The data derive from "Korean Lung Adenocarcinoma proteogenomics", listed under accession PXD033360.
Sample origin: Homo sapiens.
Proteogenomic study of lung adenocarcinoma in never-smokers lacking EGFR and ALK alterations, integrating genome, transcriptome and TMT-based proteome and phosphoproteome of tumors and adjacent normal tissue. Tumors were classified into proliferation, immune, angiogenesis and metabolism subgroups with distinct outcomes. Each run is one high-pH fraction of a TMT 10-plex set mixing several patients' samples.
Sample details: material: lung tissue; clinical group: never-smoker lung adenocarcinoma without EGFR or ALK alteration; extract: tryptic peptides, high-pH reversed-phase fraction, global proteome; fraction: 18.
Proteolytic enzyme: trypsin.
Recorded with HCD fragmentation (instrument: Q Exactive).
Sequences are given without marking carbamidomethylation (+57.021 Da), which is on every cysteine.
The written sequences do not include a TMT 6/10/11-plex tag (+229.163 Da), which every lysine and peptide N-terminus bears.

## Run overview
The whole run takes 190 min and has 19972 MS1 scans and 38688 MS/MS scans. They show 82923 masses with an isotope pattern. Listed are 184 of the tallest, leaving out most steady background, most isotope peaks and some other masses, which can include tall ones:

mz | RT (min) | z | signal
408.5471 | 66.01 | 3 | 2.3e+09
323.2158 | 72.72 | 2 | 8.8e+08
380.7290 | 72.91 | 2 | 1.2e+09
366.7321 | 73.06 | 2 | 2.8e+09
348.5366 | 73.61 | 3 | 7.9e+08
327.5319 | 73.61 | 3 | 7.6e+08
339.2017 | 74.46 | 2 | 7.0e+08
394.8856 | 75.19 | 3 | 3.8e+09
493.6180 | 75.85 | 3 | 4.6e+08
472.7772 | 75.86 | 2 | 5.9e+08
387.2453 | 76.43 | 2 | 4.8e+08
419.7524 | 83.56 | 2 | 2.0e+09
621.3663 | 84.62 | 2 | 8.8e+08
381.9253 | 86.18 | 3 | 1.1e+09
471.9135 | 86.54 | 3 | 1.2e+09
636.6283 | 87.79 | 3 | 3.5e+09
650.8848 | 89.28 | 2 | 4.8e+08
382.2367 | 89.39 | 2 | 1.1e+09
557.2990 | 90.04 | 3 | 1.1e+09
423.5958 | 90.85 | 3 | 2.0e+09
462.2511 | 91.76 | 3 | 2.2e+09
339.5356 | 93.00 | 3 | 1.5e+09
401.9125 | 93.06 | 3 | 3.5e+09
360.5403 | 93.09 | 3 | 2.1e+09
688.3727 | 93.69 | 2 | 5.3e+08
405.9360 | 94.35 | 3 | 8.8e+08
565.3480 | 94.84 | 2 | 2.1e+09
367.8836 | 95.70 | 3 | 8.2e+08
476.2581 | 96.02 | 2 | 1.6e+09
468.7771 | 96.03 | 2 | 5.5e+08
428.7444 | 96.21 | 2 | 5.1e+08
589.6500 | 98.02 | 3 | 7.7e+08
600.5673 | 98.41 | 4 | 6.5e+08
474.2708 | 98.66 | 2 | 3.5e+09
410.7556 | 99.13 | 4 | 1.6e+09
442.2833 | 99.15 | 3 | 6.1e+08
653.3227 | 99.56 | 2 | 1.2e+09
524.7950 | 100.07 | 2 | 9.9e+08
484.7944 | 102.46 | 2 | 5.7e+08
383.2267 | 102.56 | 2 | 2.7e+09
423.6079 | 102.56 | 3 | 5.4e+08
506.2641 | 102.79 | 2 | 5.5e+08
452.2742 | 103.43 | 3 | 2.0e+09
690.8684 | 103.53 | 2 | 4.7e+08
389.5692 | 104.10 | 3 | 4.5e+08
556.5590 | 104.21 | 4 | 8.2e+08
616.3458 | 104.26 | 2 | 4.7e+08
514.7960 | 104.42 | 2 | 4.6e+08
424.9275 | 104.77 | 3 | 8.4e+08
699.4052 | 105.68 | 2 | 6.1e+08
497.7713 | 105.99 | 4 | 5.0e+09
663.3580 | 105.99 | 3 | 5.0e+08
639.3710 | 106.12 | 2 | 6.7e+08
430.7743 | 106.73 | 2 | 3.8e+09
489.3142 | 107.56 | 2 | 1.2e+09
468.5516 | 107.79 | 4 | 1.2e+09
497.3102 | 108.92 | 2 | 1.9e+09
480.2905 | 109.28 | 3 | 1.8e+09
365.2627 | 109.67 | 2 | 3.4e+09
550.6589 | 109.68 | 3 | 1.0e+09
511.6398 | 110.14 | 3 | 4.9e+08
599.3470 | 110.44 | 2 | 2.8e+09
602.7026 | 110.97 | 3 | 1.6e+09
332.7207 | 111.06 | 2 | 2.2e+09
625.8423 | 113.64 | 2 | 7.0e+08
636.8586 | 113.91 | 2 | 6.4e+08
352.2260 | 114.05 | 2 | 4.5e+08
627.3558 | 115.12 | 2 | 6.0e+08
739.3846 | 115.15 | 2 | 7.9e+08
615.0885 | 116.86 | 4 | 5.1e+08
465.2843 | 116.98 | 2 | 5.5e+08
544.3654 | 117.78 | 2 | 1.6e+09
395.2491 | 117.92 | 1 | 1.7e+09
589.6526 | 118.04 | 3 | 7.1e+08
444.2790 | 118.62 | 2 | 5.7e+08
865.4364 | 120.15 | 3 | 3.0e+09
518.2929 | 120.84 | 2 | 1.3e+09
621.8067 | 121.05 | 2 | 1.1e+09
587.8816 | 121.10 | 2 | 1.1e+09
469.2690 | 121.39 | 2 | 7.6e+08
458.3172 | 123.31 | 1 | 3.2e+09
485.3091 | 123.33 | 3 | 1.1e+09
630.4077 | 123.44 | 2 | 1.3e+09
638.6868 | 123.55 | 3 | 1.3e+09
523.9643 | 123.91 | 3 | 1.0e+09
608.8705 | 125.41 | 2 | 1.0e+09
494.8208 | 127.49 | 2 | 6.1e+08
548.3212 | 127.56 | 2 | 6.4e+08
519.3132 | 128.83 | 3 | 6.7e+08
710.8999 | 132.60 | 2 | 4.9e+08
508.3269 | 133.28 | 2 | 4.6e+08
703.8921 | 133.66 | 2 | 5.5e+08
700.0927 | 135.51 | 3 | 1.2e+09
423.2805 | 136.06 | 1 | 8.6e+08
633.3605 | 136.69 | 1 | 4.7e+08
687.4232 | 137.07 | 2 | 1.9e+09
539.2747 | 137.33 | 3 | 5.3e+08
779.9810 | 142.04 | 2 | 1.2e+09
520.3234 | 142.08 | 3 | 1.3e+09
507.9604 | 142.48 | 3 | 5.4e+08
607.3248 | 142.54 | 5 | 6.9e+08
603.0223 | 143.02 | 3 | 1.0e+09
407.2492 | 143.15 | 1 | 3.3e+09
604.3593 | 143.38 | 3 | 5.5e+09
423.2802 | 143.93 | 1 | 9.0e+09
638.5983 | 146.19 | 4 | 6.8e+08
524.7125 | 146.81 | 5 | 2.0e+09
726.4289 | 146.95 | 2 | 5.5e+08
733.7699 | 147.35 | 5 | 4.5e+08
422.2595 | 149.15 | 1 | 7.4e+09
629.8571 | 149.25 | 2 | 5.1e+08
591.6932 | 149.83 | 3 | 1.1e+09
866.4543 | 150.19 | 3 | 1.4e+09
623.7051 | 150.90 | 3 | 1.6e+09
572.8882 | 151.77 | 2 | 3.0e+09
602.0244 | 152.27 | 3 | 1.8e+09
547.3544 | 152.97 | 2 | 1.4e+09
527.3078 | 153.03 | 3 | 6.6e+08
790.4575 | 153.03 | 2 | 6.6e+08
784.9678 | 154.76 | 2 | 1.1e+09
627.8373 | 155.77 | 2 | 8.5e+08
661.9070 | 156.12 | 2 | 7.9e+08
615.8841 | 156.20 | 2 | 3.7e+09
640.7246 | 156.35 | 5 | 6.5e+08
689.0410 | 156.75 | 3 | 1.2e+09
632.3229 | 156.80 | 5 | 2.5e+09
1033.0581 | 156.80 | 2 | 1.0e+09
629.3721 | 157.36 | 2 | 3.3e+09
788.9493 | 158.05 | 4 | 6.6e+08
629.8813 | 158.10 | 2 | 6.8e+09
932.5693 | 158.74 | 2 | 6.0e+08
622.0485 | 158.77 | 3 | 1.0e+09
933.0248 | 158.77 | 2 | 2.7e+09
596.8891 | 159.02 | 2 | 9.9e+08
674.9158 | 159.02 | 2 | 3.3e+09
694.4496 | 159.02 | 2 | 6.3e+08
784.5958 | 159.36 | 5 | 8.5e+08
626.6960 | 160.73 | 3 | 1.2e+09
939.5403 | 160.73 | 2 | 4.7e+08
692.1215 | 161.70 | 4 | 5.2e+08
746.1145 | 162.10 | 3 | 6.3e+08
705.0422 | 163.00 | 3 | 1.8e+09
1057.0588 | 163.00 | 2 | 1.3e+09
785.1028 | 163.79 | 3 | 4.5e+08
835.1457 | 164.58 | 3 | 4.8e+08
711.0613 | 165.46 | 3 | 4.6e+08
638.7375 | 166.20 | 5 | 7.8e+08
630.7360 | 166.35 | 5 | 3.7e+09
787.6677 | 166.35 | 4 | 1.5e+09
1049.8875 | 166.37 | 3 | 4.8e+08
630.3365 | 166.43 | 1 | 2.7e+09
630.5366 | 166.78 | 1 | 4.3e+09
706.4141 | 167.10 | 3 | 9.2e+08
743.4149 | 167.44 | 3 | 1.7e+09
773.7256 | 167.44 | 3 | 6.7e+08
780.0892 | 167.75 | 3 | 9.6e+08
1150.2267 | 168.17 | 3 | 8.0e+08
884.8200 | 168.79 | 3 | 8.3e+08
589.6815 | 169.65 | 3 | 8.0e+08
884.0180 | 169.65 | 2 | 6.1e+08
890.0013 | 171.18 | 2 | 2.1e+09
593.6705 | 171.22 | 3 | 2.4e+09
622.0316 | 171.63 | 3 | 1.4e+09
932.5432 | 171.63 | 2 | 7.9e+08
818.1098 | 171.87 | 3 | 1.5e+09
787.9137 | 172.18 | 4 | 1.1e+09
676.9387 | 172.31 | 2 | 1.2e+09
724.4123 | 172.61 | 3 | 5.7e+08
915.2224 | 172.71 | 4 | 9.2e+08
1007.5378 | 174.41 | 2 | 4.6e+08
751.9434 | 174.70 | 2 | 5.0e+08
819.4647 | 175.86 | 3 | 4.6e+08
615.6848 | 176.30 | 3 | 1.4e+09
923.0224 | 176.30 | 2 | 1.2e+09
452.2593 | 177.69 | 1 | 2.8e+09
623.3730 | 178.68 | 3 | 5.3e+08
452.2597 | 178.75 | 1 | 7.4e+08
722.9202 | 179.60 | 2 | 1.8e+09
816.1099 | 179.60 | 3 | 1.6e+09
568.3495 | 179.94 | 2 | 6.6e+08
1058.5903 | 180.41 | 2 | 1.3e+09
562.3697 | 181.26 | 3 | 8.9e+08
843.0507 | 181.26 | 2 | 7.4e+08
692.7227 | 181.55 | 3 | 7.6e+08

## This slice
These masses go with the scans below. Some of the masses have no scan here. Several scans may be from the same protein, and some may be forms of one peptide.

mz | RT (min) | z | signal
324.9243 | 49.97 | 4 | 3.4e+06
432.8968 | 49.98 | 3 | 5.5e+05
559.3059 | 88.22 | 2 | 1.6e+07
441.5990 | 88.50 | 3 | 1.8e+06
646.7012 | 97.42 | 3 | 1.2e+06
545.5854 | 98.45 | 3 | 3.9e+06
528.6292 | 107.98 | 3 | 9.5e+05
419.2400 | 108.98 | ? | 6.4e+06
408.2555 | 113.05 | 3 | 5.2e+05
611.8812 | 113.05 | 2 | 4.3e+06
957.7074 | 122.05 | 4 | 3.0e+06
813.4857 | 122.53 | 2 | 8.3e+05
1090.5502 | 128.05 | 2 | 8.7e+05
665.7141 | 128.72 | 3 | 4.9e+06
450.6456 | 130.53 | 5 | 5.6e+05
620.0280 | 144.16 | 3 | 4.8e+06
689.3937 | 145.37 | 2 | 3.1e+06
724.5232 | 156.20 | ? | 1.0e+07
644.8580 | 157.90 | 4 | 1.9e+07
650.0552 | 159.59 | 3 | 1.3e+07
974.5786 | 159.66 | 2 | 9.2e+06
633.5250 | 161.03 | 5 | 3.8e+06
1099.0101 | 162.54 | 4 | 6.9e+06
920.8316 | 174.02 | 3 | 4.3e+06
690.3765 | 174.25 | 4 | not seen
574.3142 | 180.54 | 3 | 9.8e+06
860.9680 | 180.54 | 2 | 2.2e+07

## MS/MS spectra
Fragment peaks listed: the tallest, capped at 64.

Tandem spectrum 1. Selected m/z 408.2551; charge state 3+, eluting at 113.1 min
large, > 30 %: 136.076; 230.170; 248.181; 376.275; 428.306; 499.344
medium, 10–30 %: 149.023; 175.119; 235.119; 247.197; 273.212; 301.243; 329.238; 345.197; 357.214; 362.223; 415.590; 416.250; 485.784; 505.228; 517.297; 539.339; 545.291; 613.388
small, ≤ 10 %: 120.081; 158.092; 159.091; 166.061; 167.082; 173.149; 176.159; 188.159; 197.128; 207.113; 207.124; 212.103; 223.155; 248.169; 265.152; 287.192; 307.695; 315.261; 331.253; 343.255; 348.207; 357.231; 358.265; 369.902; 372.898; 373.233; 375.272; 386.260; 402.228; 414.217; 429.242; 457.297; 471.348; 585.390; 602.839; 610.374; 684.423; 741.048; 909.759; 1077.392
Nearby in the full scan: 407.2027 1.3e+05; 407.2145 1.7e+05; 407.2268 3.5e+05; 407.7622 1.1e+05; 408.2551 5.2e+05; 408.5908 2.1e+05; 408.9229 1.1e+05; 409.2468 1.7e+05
Identified fragments: y1 (376.275), y2 (539.339), y3 (610.374), b1 (329.238), b2 (428.306), b3 (499.344), b4 (613.388), b5 (684.423), y1-H2O (358.265), a1 (301.243), a3 (471.348), a4 (585.390), imm Y (136.076), tag ion (230.170)
Match: VVANAYK
Confidence in the match: near certain

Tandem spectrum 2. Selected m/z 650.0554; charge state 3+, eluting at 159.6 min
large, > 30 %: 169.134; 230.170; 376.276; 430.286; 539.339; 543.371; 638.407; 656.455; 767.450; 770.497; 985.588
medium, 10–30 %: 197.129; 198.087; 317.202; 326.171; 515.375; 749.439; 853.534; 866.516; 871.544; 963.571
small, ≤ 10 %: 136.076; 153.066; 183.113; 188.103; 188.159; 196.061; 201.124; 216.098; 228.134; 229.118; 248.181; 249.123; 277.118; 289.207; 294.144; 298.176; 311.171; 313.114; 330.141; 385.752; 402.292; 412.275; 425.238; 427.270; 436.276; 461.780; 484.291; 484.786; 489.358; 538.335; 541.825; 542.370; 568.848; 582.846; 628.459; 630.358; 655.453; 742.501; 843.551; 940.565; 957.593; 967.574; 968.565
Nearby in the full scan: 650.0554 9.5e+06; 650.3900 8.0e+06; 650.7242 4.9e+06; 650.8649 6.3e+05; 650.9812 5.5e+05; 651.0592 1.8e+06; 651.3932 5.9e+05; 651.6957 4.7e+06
Identified fragments: y1 (376.276), y2 (539.339), y3 (638.407), y4 (767.450), y5 (866.516), y6 (963.571), b1 (317.202), b2 (430.286), b3 (543.371), b4 (656.455), b5 (770.497), b6 (871.544), b7 (985.588), y4-H2O (749.439), b2-H2O (412.275), b6-H2O (853.534), b7-H2O (967.574), b7-NH3 (968.565), a1 (289.207), a2 (402.292), a3 (515.375), a4 (628.459), a5 (742.501), a6 (843.551), a7 (957.593), int. PV-CO (169.134), int. NT-CO (188.103), int. PV (197.129), int. NT-H2O (198.087), int. VE-CO (201.124), int. NT (216.098), int. IN (228.134), int. VE (229.118), int. NPV (311.171), int. PVE (326.171), int. NTN (330.141), int. PVEV (425.238), imm Y (136.076), tag ion (230.170)
Match: SLIINTNPVEVYK
Confidence in the match: near certain

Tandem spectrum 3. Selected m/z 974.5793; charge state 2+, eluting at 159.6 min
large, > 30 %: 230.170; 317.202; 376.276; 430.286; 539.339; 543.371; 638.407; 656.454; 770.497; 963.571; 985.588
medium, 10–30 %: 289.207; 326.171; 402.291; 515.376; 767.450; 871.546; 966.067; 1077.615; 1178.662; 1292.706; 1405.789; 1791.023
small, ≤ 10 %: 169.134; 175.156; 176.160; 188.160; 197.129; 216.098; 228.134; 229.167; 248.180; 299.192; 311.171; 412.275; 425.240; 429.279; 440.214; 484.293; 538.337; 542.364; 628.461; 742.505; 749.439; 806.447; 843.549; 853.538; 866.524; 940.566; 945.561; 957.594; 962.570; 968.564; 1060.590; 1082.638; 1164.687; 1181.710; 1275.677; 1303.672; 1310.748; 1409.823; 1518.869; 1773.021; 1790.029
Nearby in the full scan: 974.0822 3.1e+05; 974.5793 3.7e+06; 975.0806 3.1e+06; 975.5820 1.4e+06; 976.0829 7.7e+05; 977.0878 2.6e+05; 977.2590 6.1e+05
Same neutral mass as scan 2, in a different charge state and at about the same time. Shared peaks include that scan's b6, b7, y1, y2, y3, y4, y5 and y6.
Identified fragments: y1 (376.276), y2 (539.339), y3 (638.407), y4 (767.450), y5 (866.524), y6 (963.571), y7 (1077.615), y8 (1178.662), y9 (1292.706), y10 (1405.789), y11 (1518.869), b1 (317.202), b2 (430.286), b3 (543.371), b4 (656.454), b5 (770.497), b6 (871.546), b7 (985.588), b8 (1082.638), b9 (1181.710), b10 (1310.748), b11 (1409.823), y4-H2O (749.439), y6-H2O (945.561), y7-NH3 (1060.590), y9-NH3 (1275.677), b2-H2O (412.275), b6-H2O (853.538), b7-NH3 (968.564), b9-NH3 (1164.687), a1 (289.207), a2 (402.291), a3 (515.376), a4 (628.461), a5 (742.505), a6 (843.549), a7 (957.594), parent-NH3^2 (966.067), int. PV-CO (169.134), int. PV (197.129), int. NT (216.098), int. IN (228.134), int. NPV (311.171), int. PVE (326.171), int. PVEV (425.240), int. NPVE (440.214), tag ion (230.170)
Match: SLIINTNPVEVYK
Confidence in the match: near certain

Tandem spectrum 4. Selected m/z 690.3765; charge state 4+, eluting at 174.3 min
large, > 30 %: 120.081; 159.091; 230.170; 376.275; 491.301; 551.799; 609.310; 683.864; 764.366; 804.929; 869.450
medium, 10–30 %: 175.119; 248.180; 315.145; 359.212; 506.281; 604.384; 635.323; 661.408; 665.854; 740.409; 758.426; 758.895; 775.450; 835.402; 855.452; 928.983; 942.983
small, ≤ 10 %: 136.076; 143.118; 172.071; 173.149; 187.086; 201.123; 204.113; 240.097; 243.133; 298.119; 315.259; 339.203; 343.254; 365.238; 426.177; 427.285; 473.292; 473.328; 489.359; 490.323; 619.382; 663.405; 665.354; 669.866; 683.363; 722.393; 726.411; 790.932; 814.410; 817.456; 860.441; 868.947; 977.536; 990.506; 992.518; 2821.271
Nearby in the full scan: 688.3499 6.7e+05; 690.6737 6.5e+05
Identified fragments: y1 (376.275), y2 (491.301), y3 (604.384), y4 (661.408), y5 (775.450), b1 (359.212), b2 (506.281), b3 (635.323), b4 (764.366), b5 (835.402), b8^2 (683.864), b9^2 (740.409), b10^2 (804.929), b11^2 (869.450), b12^2 (942.983), b13^2 (992.518), y2-H2O (473.292), y5-NH3 (758.426), b11-H2O^2 (860.441), int. NG (172.071), int. LE (243.133), imm F (120.081), tag ion (230.170)
Match: EFEEASSKLEEFVNGLDK
Confidence in the match: near certain

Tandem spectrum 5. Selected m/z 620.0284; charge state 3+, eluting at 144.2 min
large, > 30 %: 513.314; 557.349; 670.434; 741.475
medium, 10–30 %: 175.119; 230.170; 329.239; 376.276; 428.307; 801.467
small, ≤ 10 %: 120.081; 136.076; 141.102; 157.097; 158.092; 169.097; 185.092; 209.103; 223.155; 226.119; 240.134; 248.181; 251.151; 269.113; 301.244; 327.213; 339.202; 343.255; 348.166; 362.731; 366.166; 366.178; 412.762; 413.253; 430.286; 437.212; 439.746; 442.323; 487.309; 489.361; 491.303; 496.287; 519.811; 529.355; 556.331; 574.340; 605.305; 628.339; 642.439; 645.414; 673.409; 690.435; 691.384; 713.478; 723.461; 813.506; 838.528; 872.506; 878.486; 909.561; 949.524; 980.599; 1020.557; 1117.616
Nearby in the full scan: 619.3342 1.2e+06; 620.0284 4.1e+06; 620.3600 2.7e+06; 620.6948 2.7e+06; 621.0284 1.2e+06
Identified fragments: y1 (175.119), y4 (513.314), y5 (628.339), y7 (878.486), y7^2 (439.746), y8 (949.524), y9 (1020.557), y10 (1117.616), b1 (329.239), b2 (428.307), b3 (557.349), b4 (670.434), b5 (741.475), b6 (838.528), b7 (909.561), b8 (980.599), y1-NH3 (158.092), y4-NH3 (496.287), b5-H2O (723.461), a1 (301.244), a3 (529.355), a4 (642.439), a5 (713.478), int. AP-CO (141.102), int. AP (169.097), int. AH (209.103), int. HL-CO (223.155), int. PQ (226.119), int. APA (240.134), int. HL (251.151), int. PQL (339.202), int. HLD (366.178), int. AHLD (437.212), int. PAAHLD (605.305), tag ion (230.170)
Match: VVEIAPAAHLDPQLR
Confidence in the match: near certain

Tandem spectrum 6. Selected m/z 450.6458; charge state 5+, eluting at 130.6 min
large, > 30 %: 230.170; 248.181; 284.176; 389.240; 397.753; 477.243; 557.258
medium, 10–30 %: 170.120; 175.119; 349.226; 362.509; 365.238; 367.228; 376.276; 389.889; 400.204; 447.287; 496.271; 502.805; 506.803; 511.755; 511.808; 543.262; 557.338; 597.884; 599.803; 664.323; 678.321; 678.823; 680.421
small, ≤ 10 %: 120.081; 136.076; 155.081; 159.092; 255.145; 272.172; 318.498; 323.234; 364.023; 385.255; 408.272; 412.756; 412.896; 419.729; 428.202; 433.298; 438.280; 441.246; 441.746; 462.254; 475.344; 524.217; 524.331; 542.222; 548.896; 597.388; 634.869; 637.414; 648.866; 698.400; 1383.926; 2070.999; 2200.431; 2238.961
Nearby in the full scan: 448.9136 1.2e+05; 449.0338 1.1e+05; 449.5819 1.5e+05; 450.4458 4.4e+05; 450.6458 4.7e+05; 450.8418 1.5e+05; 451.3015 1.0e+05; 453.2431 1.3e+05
Identified fragments: y1 (175.119), y2 (272.172), y3 (385.255), y6^2 (349.226), y7^2 (397.753), y8^2 (447.287), y9^2 (511.808), b1 (367.228), b2 (496.271), b4^2 (419.729), b5^2 (477.243), b5^3 (318.498), b6^2 (557.258), b8^2 (678.321), y2-NH3 (255.145), y4-NH3 (524.331), y6-NH3 (680.421), y7-NH3^2 (389.240), y9-H2O^2 (502.805), int. PG (155.081), imm W (159.092), tag ion (230.170), b8^2 isotope (678.823)
Match: HEWRDCIEVPGVRLPR with an M+1 precursor
Confidence in the match: near certain

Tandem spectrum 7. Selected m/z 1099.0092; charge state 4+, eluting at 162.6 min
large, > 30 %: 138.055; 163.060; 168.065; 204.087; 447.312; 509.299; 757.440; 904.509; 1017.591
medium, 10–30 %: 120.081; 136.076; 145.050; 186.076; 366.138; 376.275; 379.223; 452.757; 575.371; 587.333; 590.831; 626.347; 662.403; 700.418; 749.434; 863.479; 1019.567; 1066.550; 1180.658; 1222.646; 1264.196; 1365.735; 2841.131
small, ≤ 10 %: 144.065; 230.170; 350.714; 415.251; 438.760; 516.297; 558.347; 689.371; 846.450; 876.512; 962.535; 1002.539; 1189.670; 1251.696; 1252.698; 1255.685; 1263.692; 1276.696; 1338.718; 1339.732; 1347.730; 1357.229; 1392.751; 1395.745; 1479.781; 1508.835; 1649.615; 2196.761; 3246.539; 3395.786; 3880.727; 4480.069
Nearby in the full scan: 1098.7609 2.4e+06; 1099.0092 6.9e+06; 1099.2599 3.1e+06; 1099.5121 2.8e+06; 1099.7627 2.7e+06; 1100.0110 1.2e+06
Identified fragments: y1 (376.275), y2 (447.312), y3 (575.371), y4 (662.403), y5 (749.434), y6 (863.479), y8 (1019.567), y10 (1189.670), y11 (1276.696), y12 (1347.730), b2 (415.251), b3 (516.297), b4 (587.333), b5 (700.418), b6 (757.440), b7 (904.509), b8 (1017.591), b9 (1180.658), b10 (1251.696), b11 (1338.718), b12 (1395.745), b13 (1508.835), y3-NH3 (558.347), y6-NH3 (846.450), y8-NH3 (1002.539), a7 (876.512), ox HexNAc fragment (138.055), ox HexNAc fragment (144.065), ox HexNAc-2H2O (168.065), ox HexNAc-H2O (186.076), ox HexNAc (204.087), ox HexHexNAc (366.138), Y0^2 (1264.196), Y1^2 (1365.735), imm F (120.081), imm Y (136.076), tag ion (230.170), b10 isotope (1252.698), b11 isotope (1339.732)
Match: GQTALGFLYASGLGVN[+1864.6342]SSQAK with an M+1 precursor
Confidence in the match: very likely

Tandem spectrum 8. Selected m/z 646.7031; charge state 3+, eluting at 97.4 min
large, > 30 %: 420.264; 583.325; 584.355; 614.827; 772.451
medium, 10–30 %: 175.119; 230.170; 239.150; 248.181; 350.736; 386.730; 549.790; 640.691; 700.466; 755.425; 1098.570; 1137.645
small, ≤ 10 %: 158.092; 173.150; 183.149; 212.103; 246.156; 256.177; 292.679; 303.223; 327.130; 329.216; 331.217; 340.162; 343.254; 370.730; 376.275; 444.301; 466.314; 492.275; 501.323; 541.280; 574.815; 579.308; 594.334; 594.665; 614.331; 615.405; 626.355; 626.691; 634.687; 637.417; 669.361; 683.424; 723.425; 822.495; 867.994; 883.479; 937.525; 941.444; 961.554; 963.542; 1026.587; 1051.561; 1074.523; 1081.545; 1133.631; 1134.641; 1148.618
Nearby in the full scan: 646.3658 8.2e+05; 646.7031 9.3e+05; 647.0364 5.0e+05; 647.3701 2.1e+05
Identified fragments: y1 (175.119), y2 (246.156), y5 (584.355), y5^2 (292.679), y6^2 (370.730), y7^2 (420.264), y10^2 (583.325), b1 (343.254), b2 (444.301), b3 (501.323), b4^2 (329.216), b5 (772.451), b5^2 (386.730), b7^2 (492.275), b8 (1098.570), b8^2 (549.790), y1-NH3 (158.092), y6-NH3 (723.425), y7-NH3 (822.495), y8-NH3 (937.525), y9-NH3 (1051.561), y10-NH3 (1148.618), y10-NH3^2 (574.815), b5-NH3 (755.425), b8-NH3 (1081.545), b8-NH3^2 (541.280), parent-NH3^3 (640.691), int. PN (212.103), int. VR (256.177), int. DPN (327.130), int. VRPI (466.314), tag ion (230.170)
Match: LTGRDPNDVRPIQAR with an M+1 precursor
Confidence in the match: near certain

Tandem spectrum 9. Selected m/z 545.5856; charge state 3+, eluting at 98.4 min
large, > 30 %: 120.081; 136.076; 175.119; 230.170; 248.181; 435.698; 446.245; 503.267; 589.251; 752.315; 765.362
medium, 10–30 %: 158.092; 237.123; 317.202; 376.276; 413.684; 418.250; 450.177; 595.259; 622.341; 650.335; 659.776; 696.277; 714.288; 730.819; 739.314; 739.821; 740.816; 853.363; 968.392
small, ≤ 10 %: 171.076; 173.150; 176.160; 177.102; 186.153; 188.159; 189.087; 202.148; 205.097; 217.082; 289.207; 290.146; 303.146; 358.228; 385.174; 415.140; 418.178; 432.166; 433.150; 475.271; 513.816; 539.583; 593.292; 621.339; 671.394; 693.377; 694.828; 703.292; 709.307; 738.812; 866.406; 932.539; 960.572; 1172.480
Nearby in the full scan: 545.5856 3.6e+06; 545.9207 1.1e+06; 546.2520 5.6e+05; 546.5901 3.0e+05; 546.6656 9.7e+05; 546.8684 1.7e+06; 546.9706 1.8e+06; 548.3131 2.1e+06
Identified fragments: y1 (175.119), y2 (290.146), y3 (450.177), y5^2 (385.174), y6^2 (435.698), y9^2 (595.259), y10^2 (659.776), b1 (317.202), b2 (446.245), b3 (503.267), b4 (650.335), b5 (765.362), b6 (866.406), b8^2 (593.292), b10^2 (730.819), y1-NH3 (158.092), y3-H2O (432.166), y3-NH3 (433.150), y3-NH3^2 (217.082), y4-NH3 (589.251), y5-NH3 (752.315), y6-NH3 (853.363), y7-NH3 (968.392), y9-NH3 (1172.480), a1 (289.207), a2 (418.250), a3 (475.271), a4 (622.341), parent-H2O^3 (539.583), int. GF-CO (177.102), int. GF (205.097), imm F (120.081), imm Y (136.076), tag ion (230.170)
Match: SEGFDTYRCDR
Confidence in the match: near certain

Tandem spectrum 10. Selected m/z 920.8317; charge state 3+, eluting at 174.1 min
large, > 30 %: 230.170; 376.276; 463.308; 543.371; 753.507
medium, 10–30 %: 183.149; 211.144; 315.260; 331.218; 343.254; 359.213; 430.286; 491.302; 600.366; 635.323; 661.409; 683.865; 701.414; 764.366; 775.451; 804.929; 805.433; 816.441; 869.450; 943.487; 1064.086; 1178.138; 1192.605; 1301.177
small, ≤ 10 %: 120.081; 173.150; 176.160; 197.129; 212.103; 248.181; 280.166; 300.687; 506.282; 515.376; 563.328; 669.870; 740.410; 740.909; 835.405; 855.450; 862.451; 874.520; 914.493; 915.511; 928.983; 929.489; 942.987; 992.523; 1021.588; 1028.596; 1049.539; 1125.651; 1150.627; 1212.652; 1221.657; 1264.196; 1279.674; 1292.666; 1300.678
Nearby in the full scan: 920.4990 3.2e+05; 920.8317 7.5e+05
Identified fragments: y1 (376.276), y2 (491.302), y4 (661.409), y5 (775.451), y6 (874.520), y7 (1021.588), y8 (1150.627), y9 (1279.674), b1 (359.213), b2 (506.282), b3 (635.323), b4 (764.366), b5 (835.405), b8^2 (683.865), b9^2 (740.410), b10^2 (804.929), b11^2 (869.450), b12^2 (942.987), b13^2 (992.523), b14^2 (1049.539), a1 (331.218), parent-NH3^3 (914.493), imm F (120.081), tag ion (230.170), b9^2 isotope (740.909), b10^2 isotope (805.433), b12^2 isotope (943.487)
Match: EFEEASSKLEEFVNGLDK with an M+2 precursor
Confidence in the match: near certain

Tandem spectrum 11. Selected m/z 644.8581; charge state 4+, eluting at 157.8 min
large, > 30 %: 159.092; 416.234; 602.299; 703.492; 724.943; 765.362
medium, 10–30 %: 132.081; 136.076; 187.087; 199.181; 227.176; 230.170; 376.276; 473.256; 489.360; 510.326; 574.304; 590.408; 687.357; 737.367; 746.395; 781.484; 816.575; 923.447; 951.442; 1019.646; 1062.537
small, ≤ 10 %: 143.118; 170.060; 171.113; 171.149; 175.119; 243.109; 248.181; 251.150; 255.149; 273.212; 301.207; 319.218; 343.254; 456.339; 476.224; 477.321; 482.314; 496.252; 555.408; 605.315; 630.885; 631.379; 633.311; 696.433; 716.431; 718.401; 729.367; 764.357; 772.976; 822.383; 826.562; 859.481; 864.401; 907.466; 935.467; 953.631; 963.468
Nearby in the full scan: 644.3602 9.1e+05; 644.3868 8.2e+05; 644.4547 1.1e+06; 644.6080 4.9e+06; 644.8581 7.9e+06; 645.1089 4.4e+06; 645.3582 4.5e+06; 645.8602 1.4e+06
Identified fragments: y1 (376.276), y2 (489.360), y3 (590.408), y4 (703.492), y5 (816.575), y6 (953.631), y6^2 (477.321), b1 (301.207), b2 (416.234), b3 (473.256), b4 (602.299), b5 (765.362), b6 (951.442), a1 (273.212), a4 (574.304), a5 (737.367), a6 (923.447), int. LG-CO (143.118), int. LG (171.113), int. LL-CO (199.181), int. LL (227.176), int. QN (243.109), int. HL (251.150), imm Y (136.076), imm W (159.092), tag ion (230.170)
Match: ADGEYWLGLQNM[+15.9949]HLLTLK
Confidence in the match: very likely

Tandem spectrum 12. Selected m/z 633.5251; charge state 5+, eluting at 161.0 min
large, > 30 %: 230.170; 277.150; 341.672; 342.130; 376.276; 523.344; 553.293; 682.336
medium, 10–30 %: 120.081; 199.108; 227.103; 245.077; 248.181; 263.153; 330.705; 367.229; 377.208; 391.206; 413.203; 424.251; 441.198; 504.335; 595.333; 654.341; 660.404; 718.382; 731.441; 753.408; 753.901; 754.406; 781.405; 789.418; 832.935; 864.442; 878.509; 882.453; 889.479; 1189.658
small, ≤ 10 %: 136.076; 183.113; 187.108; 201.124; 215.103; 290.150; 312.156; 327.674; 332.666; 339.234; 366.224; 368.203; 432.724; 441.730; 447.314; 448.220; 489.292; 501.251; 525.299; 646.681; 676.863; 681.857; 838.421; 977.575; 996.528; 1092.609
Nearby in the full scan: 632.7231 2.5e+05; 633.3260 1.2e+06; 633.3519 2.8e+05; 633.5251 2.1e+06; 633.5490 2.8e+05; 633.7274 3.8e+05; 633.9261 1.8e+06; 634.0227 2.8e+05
Identified fragments: y1 (376.276), y2 (523.344), y3 (660.404), y3^2 (330.705), y4 (731.441), y4^2 (366.224), y5 (878.509), y6 (977.575), y6^2 (489.292), y7 (1092.609), y8 (1189.658), y8^2 (595.333), y9^2 (676.863), b1 (367.229), b2 (424.251), b3 (553.293), b3^2 (277.150), b4 (682.336), b4^2 (341.672), b5 (781.405), b5^2 (391.206), b6 (882.453), b6^2 (441.730), b4-H2O^2 (332.666), b6-H2O (864.442), b6-H2O^2 (432.724), a1 (339.234), a3 (525.299), a4 (654.341), a5 (753.408), int. VT-H2O (183.113), int. DV-CO (187.108), int. TP (199.108), int. VT (201.124), int. DV (215.103), int. PE (227.103), int. ED (245.077), int. PDV (312.156), int. PED (342.130), int. PEDV (441.198), imm F (120.081), imm Y (136.076), tag ion (230.170)
Match: HGEEVTPEDVLSAAM[+15.9949]YPDVFAHFK
Confidence in the match: near certain

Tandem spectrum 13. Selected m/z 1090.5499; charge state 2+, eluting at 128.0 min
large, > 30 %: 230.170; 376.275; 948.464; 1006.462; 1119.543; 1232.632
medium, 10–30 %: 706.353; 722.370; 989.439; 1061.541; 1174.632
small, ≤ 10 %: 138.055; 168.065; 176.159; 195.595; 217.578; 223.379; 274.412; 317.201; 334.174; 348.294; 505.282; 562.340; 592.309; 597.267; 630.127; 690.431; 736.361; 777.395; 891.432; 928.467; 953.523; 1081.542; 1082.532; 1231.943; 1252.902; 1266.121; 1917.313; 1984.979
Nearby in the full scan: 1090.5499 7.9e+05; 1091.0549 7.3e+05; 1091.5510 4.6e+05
Identified fragments: y1 (376.275), y3 (562.340), y4 (722.370), y6 (948.464), y7 (1061.541), y8 (1174.632), b1 (317.201), b3 (505.282), b4 (592.309), b5 (706.353), b6 (777.395), b7 (891.432), b8 (1006.462), b9 (1119.543), b10 (1232.632), b8-NH3 (989.439), parent-H2O^2 (1081.542), tag ion (230.170)
Match: SSTSNANDIIPECADK
Confidence in the match: near certain

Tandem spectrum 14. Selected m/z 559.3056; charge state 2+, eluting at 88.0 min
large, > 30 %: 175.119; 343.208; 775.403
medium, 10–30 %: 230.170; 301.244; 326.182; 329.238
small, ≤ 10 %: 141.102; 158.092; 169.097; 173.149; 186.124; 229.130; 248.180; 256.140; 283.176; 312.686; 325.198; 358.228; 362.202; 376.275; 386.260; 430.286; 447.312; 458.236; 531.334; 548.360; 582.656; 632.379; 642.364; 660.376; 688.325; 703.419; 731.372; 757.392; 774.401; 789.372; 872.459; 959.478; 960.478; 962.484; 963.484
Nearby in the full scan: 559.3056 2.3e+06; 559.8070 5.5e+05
Identified fragments: y1 (175.119), y3 (343.208), y4 (458.236), y6 (688.325), y7 (789.372), b1 (329.238), b2 (430.286), b3 (531.334), b4 (660.376), b5 (775.403), b6 (872.459), y1-NH3 (158.092), y2-NH3 (229.130), y3-H2O (325.198), y3-NH3 (326.182), b4-H2O (642.364), b5-H2O (757.392), a1 (301.244), a4 (632.379), int. PA-CO (141.102), int. PA (169.097), tag ion (230.170)
Match: VTTEDPAR
Confidence in the match: near certain

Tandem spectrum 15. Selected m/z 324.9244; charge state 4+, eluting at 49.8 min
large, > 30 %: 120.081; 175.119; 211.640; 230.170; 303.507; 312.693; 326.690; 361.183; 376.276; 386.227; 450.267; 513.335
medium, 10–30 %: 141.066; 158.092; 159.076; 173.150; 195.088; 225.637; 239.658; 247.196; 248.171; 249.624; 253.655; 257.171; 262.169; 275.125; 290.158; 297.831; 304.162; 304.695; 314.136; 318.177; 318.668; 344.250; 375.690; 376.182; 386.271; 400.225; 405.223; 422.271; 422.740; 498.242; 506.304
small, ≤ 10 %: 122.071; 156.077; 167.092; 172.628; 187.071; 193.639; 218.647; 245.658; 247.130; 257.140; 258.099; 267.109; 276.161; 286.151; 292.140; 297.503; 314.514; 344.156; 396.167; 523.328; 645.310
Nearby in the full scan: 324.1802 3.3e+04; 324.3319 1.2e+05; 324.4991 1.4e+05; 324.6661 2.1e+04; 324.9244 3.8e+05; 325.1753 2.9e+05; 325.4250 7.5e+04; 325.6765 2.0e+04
Identified fragments: y1 (175.119), y2 (304.162), y3 (361.183), y4 (498.242), y4^2 (249.624), y5 (645.310), b1 (386.271), b1^2 (193.639), b2 (523.328), b2^2 (262.169), b3^2 (326.690), b4^2 (400.225), y1-NH3 (158.092), y2-H2O (286.151), y3-NH3 (344.156), b2-NH3 (506.304), b2-NH3^2 (253.655), b3-NH3^2 (318.177), imm F (120.081), tag ion (230.170)
Match: RHEFHGER
Confidence in the match: near certain

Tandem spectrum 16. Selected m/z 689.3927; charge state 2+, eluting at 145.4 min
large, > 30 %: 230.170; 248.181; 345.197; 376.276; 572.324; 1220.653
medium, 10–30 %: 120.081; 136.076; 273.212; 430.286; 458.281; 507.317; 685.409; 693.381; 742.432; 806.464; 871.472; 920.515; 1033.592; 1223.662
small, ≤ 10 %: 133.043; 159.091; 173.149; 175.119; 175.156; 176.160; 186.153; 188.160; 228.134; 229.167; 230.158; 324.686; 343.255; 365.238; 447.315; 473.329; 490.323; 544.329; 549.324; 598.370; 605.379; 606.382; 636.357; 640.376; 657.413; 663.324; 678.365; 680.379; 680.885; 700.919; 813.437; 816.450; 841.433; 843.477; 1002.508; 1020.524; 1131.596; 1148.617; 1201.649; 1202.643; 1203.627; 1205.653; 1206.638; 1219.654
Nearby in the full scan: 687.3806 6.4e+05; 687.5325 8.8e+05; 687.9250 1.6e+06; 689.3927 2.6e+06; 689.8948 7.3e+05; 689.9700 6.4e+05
Identified fragments: y1 (376.276), y2 (507.317), y3 (636.357), y4 (693.381), y5 (806.464), y6 (920.515), y7 (1033.592), b1 (345.197), b2 (458.281), b3 (572.324), b4 (685.409), b5 (742.432), b6 (871.472), b7 (1002.508), a2 (430.286), a3 (544.329), a4 (657.413), a6 (843.477), parent-NH3^2 (680.885), int. LN (228.134), tag ion (230.170)
Match: DLNLGEMK
Confidence in the match: near certain

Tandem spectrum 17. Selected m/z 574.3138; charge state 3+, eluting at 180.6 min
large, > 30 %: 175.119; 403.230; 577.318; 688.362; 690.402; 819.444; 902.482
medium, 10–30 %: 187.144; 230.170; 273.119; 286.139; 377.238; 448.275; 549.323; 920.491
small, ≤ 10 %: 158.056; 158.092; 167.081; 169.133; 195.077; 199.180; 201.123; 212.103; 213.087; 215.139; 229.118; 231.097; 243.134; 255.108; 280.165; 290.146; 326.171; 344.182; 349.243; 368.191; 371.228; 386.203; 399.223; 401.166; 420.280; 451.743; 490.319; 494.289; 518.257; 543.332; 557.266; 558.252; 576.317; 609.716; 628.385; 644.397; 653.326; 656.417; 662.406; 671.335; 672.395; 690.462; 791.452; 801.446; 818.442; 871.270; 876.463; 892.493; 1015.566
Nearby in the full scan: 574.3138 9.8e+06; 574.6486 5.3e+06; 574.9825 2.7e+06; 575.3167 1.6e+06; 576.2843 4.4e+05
Identified fragments: y1 (175.119), y2 (290.146), y3 (403.230), y4 (518.257), y6 (688.362), y7 (801.446), b1 (377.238), b2 (448.275), b3 (577.318), b4 (690.402), b5 (819.444), b6 (920.491), y1-NH3 (158.092), y2-NH3 (273.119), y3-NH3 (386.203), y5-H2O (557.266), y5-NH3 (558.252), y6-NH3 (671.335), b4-H2O (672.395), b7-H2O (1015.566), a1 (349.243), a2 (420.280), a3 (549.323), a4 (662.406), a5 (791.452), a6 (892.493), int. TI-CO (187.144), int. DI-CO (201.123), int. ET-H2O (213.087), int. TI (215.139), int. DI (229.118), int. ET (231.097), int. EL (243.134), int. LGD (286.139), int. LET-H2O (326.171), int. LET (344.182), int. ILGD (399.223), int. GDID (401.166), tag ion (230.170)
Match: FAELETILGDIDR
Confidence in the match: near certain

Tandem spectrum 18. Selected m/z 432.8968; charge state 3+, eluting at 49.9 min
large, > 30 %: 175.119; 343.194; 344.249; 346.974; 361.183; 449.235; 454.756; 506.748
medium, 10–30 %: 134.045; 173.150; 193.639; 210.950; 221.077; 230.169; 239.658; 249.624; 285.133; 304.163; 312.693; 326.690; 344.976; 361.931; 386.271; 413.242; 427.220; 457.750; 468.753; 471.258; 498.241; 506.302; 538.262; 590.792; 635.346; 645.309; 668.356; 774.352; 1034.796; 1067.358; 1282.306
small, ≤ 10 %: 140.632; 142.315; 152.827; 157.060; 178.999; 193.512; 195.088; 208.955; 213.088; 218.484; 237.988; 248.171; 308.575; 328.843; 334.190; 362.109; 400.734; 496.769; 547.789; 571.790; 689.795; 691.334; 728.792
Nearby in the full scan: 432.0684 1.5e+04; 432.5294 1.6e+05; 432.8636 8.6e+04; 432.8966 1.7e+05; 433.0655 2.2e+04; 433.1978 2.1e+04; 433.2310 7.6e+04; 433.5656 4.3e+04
The same neutral mass as scan 15, in a different charge state and at about the same time. The peaks in common include that scan's b1^2, b3^2, y1, y2, y3, y4, y4^2 and y5.
Identified fragments: y1 (175.119), y2 (304.163), y3 (361.183), y4 (498.241), y4^2 (249.624), y5 (645.309), y6 (774.352), b1 (386.271), b1^2 (193.639), b3^2 (326.690), b5^2 (468.753), b2-NH3 (506.302), b3-NH3 (635.346), parent-NH3^3 (427.220), tag ion (230.169)
Match: RHEFHGER
Confidence in the match: near certain

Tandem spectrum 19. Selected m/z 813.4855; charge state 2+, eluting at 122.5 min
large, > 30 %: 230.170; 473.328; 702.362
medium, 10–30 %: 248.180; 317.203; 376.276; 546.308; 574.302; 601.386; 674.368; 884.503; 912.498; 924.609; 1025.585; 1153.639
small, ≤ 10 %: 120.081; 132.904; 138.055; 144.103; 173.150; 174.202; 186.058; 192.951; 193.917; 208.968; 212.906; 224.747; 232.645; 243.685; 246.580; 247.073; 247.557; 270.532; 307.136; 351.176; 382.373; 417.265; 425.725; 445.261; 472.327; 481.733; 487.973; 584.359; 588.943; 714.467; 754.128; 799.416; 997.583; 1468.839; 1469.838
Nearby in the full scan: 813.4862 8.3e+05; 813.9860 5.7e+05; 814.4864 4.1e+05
Identified fragments: y1 (376.276), y2 (473.328), y3 (601.386), y4 (714.467), y6 (924.609), b1 (317.203), b2 (445.261), b3 (574.302), b4 (702.362), b5 (799.416), b6 (912.498), b7 (1025.585), b8 (1153.639), y3-NH3 (584.359), a2 (417.265), a3 (546.308), a4 (674.368), a6 (884.503), a7 (997.583), tag ion (230.170)
Match: SQEQPLLQPK
Confidence in the match: near certain

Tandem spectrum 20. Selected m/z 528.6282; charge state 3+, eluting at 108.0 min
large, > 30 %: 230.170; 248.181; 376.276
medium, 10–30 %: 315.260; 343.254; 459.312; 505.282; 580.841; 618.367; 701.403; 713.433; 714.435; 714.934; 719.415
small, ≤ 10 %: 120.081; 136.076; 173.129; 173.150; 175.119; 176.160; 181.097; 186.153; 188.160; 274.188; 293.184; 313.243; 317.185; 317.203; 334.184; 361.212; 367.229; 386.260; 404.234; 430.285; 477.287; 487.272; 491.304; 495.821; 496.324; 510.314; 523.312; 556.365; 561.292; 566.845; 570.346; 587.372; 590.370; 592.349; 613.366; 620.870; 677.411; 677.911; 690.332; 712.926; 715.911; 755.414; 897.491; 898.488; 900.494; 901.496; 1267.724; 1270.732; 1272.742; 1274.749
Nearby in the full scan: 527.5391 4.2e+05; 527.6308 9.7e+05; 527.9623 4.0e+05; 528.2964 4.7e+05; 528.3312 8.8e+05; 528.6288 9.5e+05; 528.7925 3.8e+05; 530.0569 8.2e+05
Identified fragments: y1 (376.276), y2 (523.312), b1 (317.203), b2 (404.234), b3 (505.282), b4 (618.367), b5 (719.415), y2-CH4SO (459.312), y3-CH4SO (587.372), b3-H2O (487.272), b5-H2O (701.403), a3 (477.287), a4 (590.370), tag ion (230.170)
Match: SSTITVDQM[+15.9949]K
Confidence in the match: near certain

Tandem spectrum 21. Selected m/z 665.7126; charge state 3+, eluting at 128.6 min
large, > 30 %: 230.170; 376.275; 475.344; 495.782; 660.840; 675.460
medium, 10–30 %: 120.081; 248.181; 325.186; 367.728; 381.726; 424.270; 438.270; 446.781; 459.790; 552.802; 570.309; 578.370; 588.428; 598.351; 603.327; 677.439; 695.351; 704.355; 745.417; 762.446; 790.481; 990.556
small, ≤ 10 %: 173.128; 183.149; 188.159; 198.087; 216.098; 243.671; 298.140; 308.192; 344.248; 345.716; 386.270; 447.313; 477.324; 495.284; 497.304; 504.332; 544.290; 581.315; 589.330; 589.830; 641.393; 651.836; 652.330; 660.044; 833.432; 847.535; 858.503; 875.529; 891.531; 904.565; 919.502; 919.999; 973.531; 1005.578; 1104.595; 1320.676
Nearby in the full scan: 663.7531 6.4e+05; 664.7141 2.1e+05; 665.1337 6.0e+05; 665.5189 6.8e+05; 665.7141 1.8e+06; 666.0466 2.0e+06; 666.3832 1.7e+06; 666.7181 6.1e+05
Identified fragments: y1 (376.275), y2 (475.344), y3 (588.428), y4 (675.460), y5 (790.481), y6 (891.531), y7 (1005.578), b1 (386.270), b3^2 (308.192), b4 (762.446), b4^2 (381.726), b5 (875.529), b5^2 (438.270), b6 (990.556), b6^2 (495.782), b7 (1104.595), b7^2 (552.802), b8^2 (603.327), b9 (1320.676), b9^2 (660.840), b10^2 (704.355), b2-NH3 (497.304), b3-NH3 (598.351), b4-NH3 (745.417), b5-NH3 (858.503), b6-NH3 (973.531), b7-NH3^2 (544.290), b9-H2O^2 (651.836), b9-NH3^2 (652.330), b10-H2O^2 (695.351), a5 (847.535), parent-NH3^3 (660.044), int. NT-H2O (198.087), int. NT (216.098), imm F (120.081), tag ion (230.170)
Match: RQTFIDNTDSIVK
Confidence in the match: near certain

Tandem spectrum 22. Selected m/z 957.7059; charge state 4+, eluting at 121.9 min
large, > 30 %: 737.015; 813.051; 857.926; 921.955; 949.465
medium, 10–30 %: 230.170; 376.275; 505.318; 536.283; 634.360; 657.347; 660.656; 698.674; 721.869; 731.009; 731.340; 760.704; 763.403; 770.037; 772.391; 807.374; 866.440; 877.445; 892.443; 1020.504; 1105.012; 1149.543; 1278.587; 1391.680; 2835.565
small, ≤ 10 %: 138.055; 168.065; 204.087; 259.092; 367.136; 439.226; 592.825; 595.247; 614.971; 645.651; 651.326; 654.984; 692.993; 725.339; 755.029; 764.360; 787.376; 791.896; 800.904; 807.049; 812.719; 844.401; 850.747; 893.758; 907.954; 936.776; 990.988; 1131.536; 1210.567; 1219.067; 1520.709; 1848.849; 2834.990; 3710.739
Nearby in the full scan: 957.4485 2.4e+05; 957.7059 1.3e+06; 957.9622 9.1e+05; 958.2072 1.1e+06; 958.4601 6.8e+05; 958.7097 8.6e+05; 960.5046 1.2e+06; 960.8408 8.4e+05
Identified fragments: y1 (376.275), y2 (505.318), y3 (634.360), y4 (763.403), y5 (892.443), y6 (949.465), y7 (1020.504), y8 (1149.543), y9 (1278.587), y10 (1391.680), y11 (1520.709), y14 (1848.849), b7^2 (536.283), b8^2 (592.825), b9^2 (657.347), b10^2 (721.869), b11^2 (772.391), b12^2 (800.904), b13^2 (857.926), b14^2 (921.955), b15^3 (660.656), b16^3 (698.674), b17^2 (1105.012), b17^3 (737.015), b18^3 (770.037), b19^2 (1219.067), b19^3 (813.051), b20^3 (850.747), b21^3 (893.758), b22^3 (936.776), y8-H2O (1131.536), b12-H2O^2 (791.896), b19-NH3^2 (1210.567), int. EE (259.092), int. HND (367.136), tag ion (230.170)
Match: VAQREEELEETGNQHNDVEIEEAGEEEEK
Confidence in the match: near certain

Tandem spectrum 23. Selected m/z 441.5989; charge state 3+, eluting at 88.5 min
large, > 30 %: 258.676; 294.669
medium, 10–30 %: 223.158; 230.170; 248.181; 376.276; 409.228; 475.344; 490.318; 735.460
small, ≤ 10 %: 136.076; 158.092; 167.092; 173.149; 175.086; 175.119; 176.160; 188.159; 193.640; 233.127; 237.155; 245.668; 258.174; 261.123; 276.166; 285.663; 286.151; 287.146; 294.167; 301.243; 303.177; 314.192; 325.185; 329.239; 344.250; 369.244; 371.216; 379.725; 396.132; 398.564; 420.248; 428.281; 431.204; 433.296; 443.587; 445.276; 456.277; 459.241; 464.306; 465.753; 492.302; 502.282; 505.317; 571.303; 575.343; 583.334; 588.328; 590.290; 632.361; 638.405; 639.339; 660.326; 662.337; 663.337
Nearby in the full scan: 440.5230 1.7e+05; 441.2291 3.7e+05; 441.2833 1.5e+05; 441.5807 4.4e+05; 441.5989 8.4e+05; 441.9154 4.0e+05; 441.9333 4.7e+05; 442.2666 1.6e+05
Identified fragments: y1 (376.276), y2 (475.344), y3 (638.405), y4 (735.460), b1^2 (193.640), b2^2 (237.155), b3 (588.328), b3^2 (294.669), b2-NH3 (456.277), b3-NH3 (571.303), b3-H2O^2 (285.663), int. PY-CO (233.127), int. PY (261.123), imm Y (136.076), tag ion (230.170)
Match: RSDPYVK
Confidence in the match: near certain

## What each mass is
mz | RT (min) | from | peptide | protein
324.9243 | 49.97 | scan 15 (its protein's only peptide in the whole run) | RHEFHGER | SEPTIN10 (rests on one peptide)
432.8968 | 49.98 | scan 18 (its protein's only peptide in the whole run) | RHEFHGER | SEPTIN10 (rests on one peptide)
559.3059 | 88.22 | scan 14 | VTTEDPAR | PC
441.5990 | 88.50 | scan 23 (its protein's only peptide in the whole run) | RSDPYVK | SYTL1 (or a close relative) (rests on one peptide)
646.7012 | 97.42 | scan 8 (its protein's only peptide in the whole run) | LTGRDPNDVRPIQAR with an M+1 precursor | PNN (rests on one peptide)
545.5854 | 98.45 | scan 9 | SEGFDTYRCDR | PCNA
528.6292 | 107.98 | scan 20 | SSTITVDQM[+15.9949]K | PDCD4
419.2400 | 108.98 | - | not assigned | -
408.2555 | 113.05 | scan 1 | VVANAYK | RPRD2
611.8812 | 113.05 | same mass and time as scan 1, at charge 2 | VVANAYK | RPRD2
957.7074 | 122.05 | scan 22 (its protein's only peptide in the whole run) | VAQREEELEETGNQHNDVEIEEAGEEEEK | PNN (rests on one peptide)
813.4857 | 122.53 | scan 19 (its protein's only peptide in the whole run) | SQEQPLLQPK | UNK (rests on one peptide)
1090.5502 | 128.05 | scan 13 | SSTSNANDIIPECADK | IQGAP2
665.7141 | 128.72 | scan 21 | RQTFIDNTDSIVK | IQGAP2
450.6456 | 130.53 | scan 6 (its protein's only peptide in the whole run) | HEWRDCIEVPGVRLPR with an M+1 precursor | LMAN2L (rests on one peptide)
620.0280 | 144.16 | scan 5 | VVEIAPAAHLDPQLR | PC
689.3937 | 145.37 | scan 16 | DLNLGEMK | PDCD4
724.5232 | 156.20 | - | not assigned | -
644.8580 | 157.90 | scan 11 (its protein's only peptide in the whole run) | ADGEYWLGLQNM[+15.9949]HLLTLK | MFAP4 (rests on one peptide)
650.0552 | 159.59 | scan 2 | SLIINTNPVEVYK | IQGAP2
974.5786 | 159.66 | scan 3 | SLIINTNPVEVYK | IQGAP2
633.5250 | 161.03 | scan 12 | HGEEVTPEDVLSAAM[+15.9949]YPDVFAHFK | PC
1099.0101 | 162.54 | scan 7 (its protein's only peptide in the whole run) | GQTALGFLYASGLGVN[+1864.6342]SSQAK with an M+1 precursor | SEL1L (rests on one peptide)
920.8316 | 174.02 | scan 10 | EFEEASSKLEEFVNGLDK with an M+2 precursor | RPRD2
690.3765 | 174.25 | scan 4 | EFEEASSKLEEFVNGLDK | RPRD2
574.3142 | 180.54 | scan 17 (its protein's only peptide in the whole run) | FAELETILGDIDR | CRNKL1 (rests on one peptide)
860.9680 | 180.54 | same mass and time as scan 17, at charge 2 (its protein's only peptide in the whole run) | FAELETILGDIDR | CRNKL1 (rests on one peptide)

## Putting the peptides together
- Scans 1, 4 and 10: 2 peptides of Regulation of nuclear pre-mRNA domain-containing protein 2 (RPRD2, Q5VT52). These scans cover residues 242-259 and 287-293 of its 1461 residues.
- Scans 2, 3, 13 and 21: 3 peptides of Ras GTPase-activating-like protein IQGAP2 (IQGAP2, Q13576). These scans cover residues 563-578, 714-726 and 997-1009 of its 1575 residues.
- Scans 5, 12 and 14: 3 peptides of Pyruvate carboxylase, mitochondrial (PC, P11498). These scans cover residues 274-288, 378-385 and 998-1021 of its 1178 residues.
- Scans 8 and 22: 2 peptides of Pinin (PNN, Q9H307). These scans cover residues 29-43 and 312-340 of its 717 residues.
- Scans 16 and 20: 2 peptides of Programmed cell death protein 4 (PDCD4, Q53EL6). These scans cover residues 190-197 and 393-402 of its 469 residues.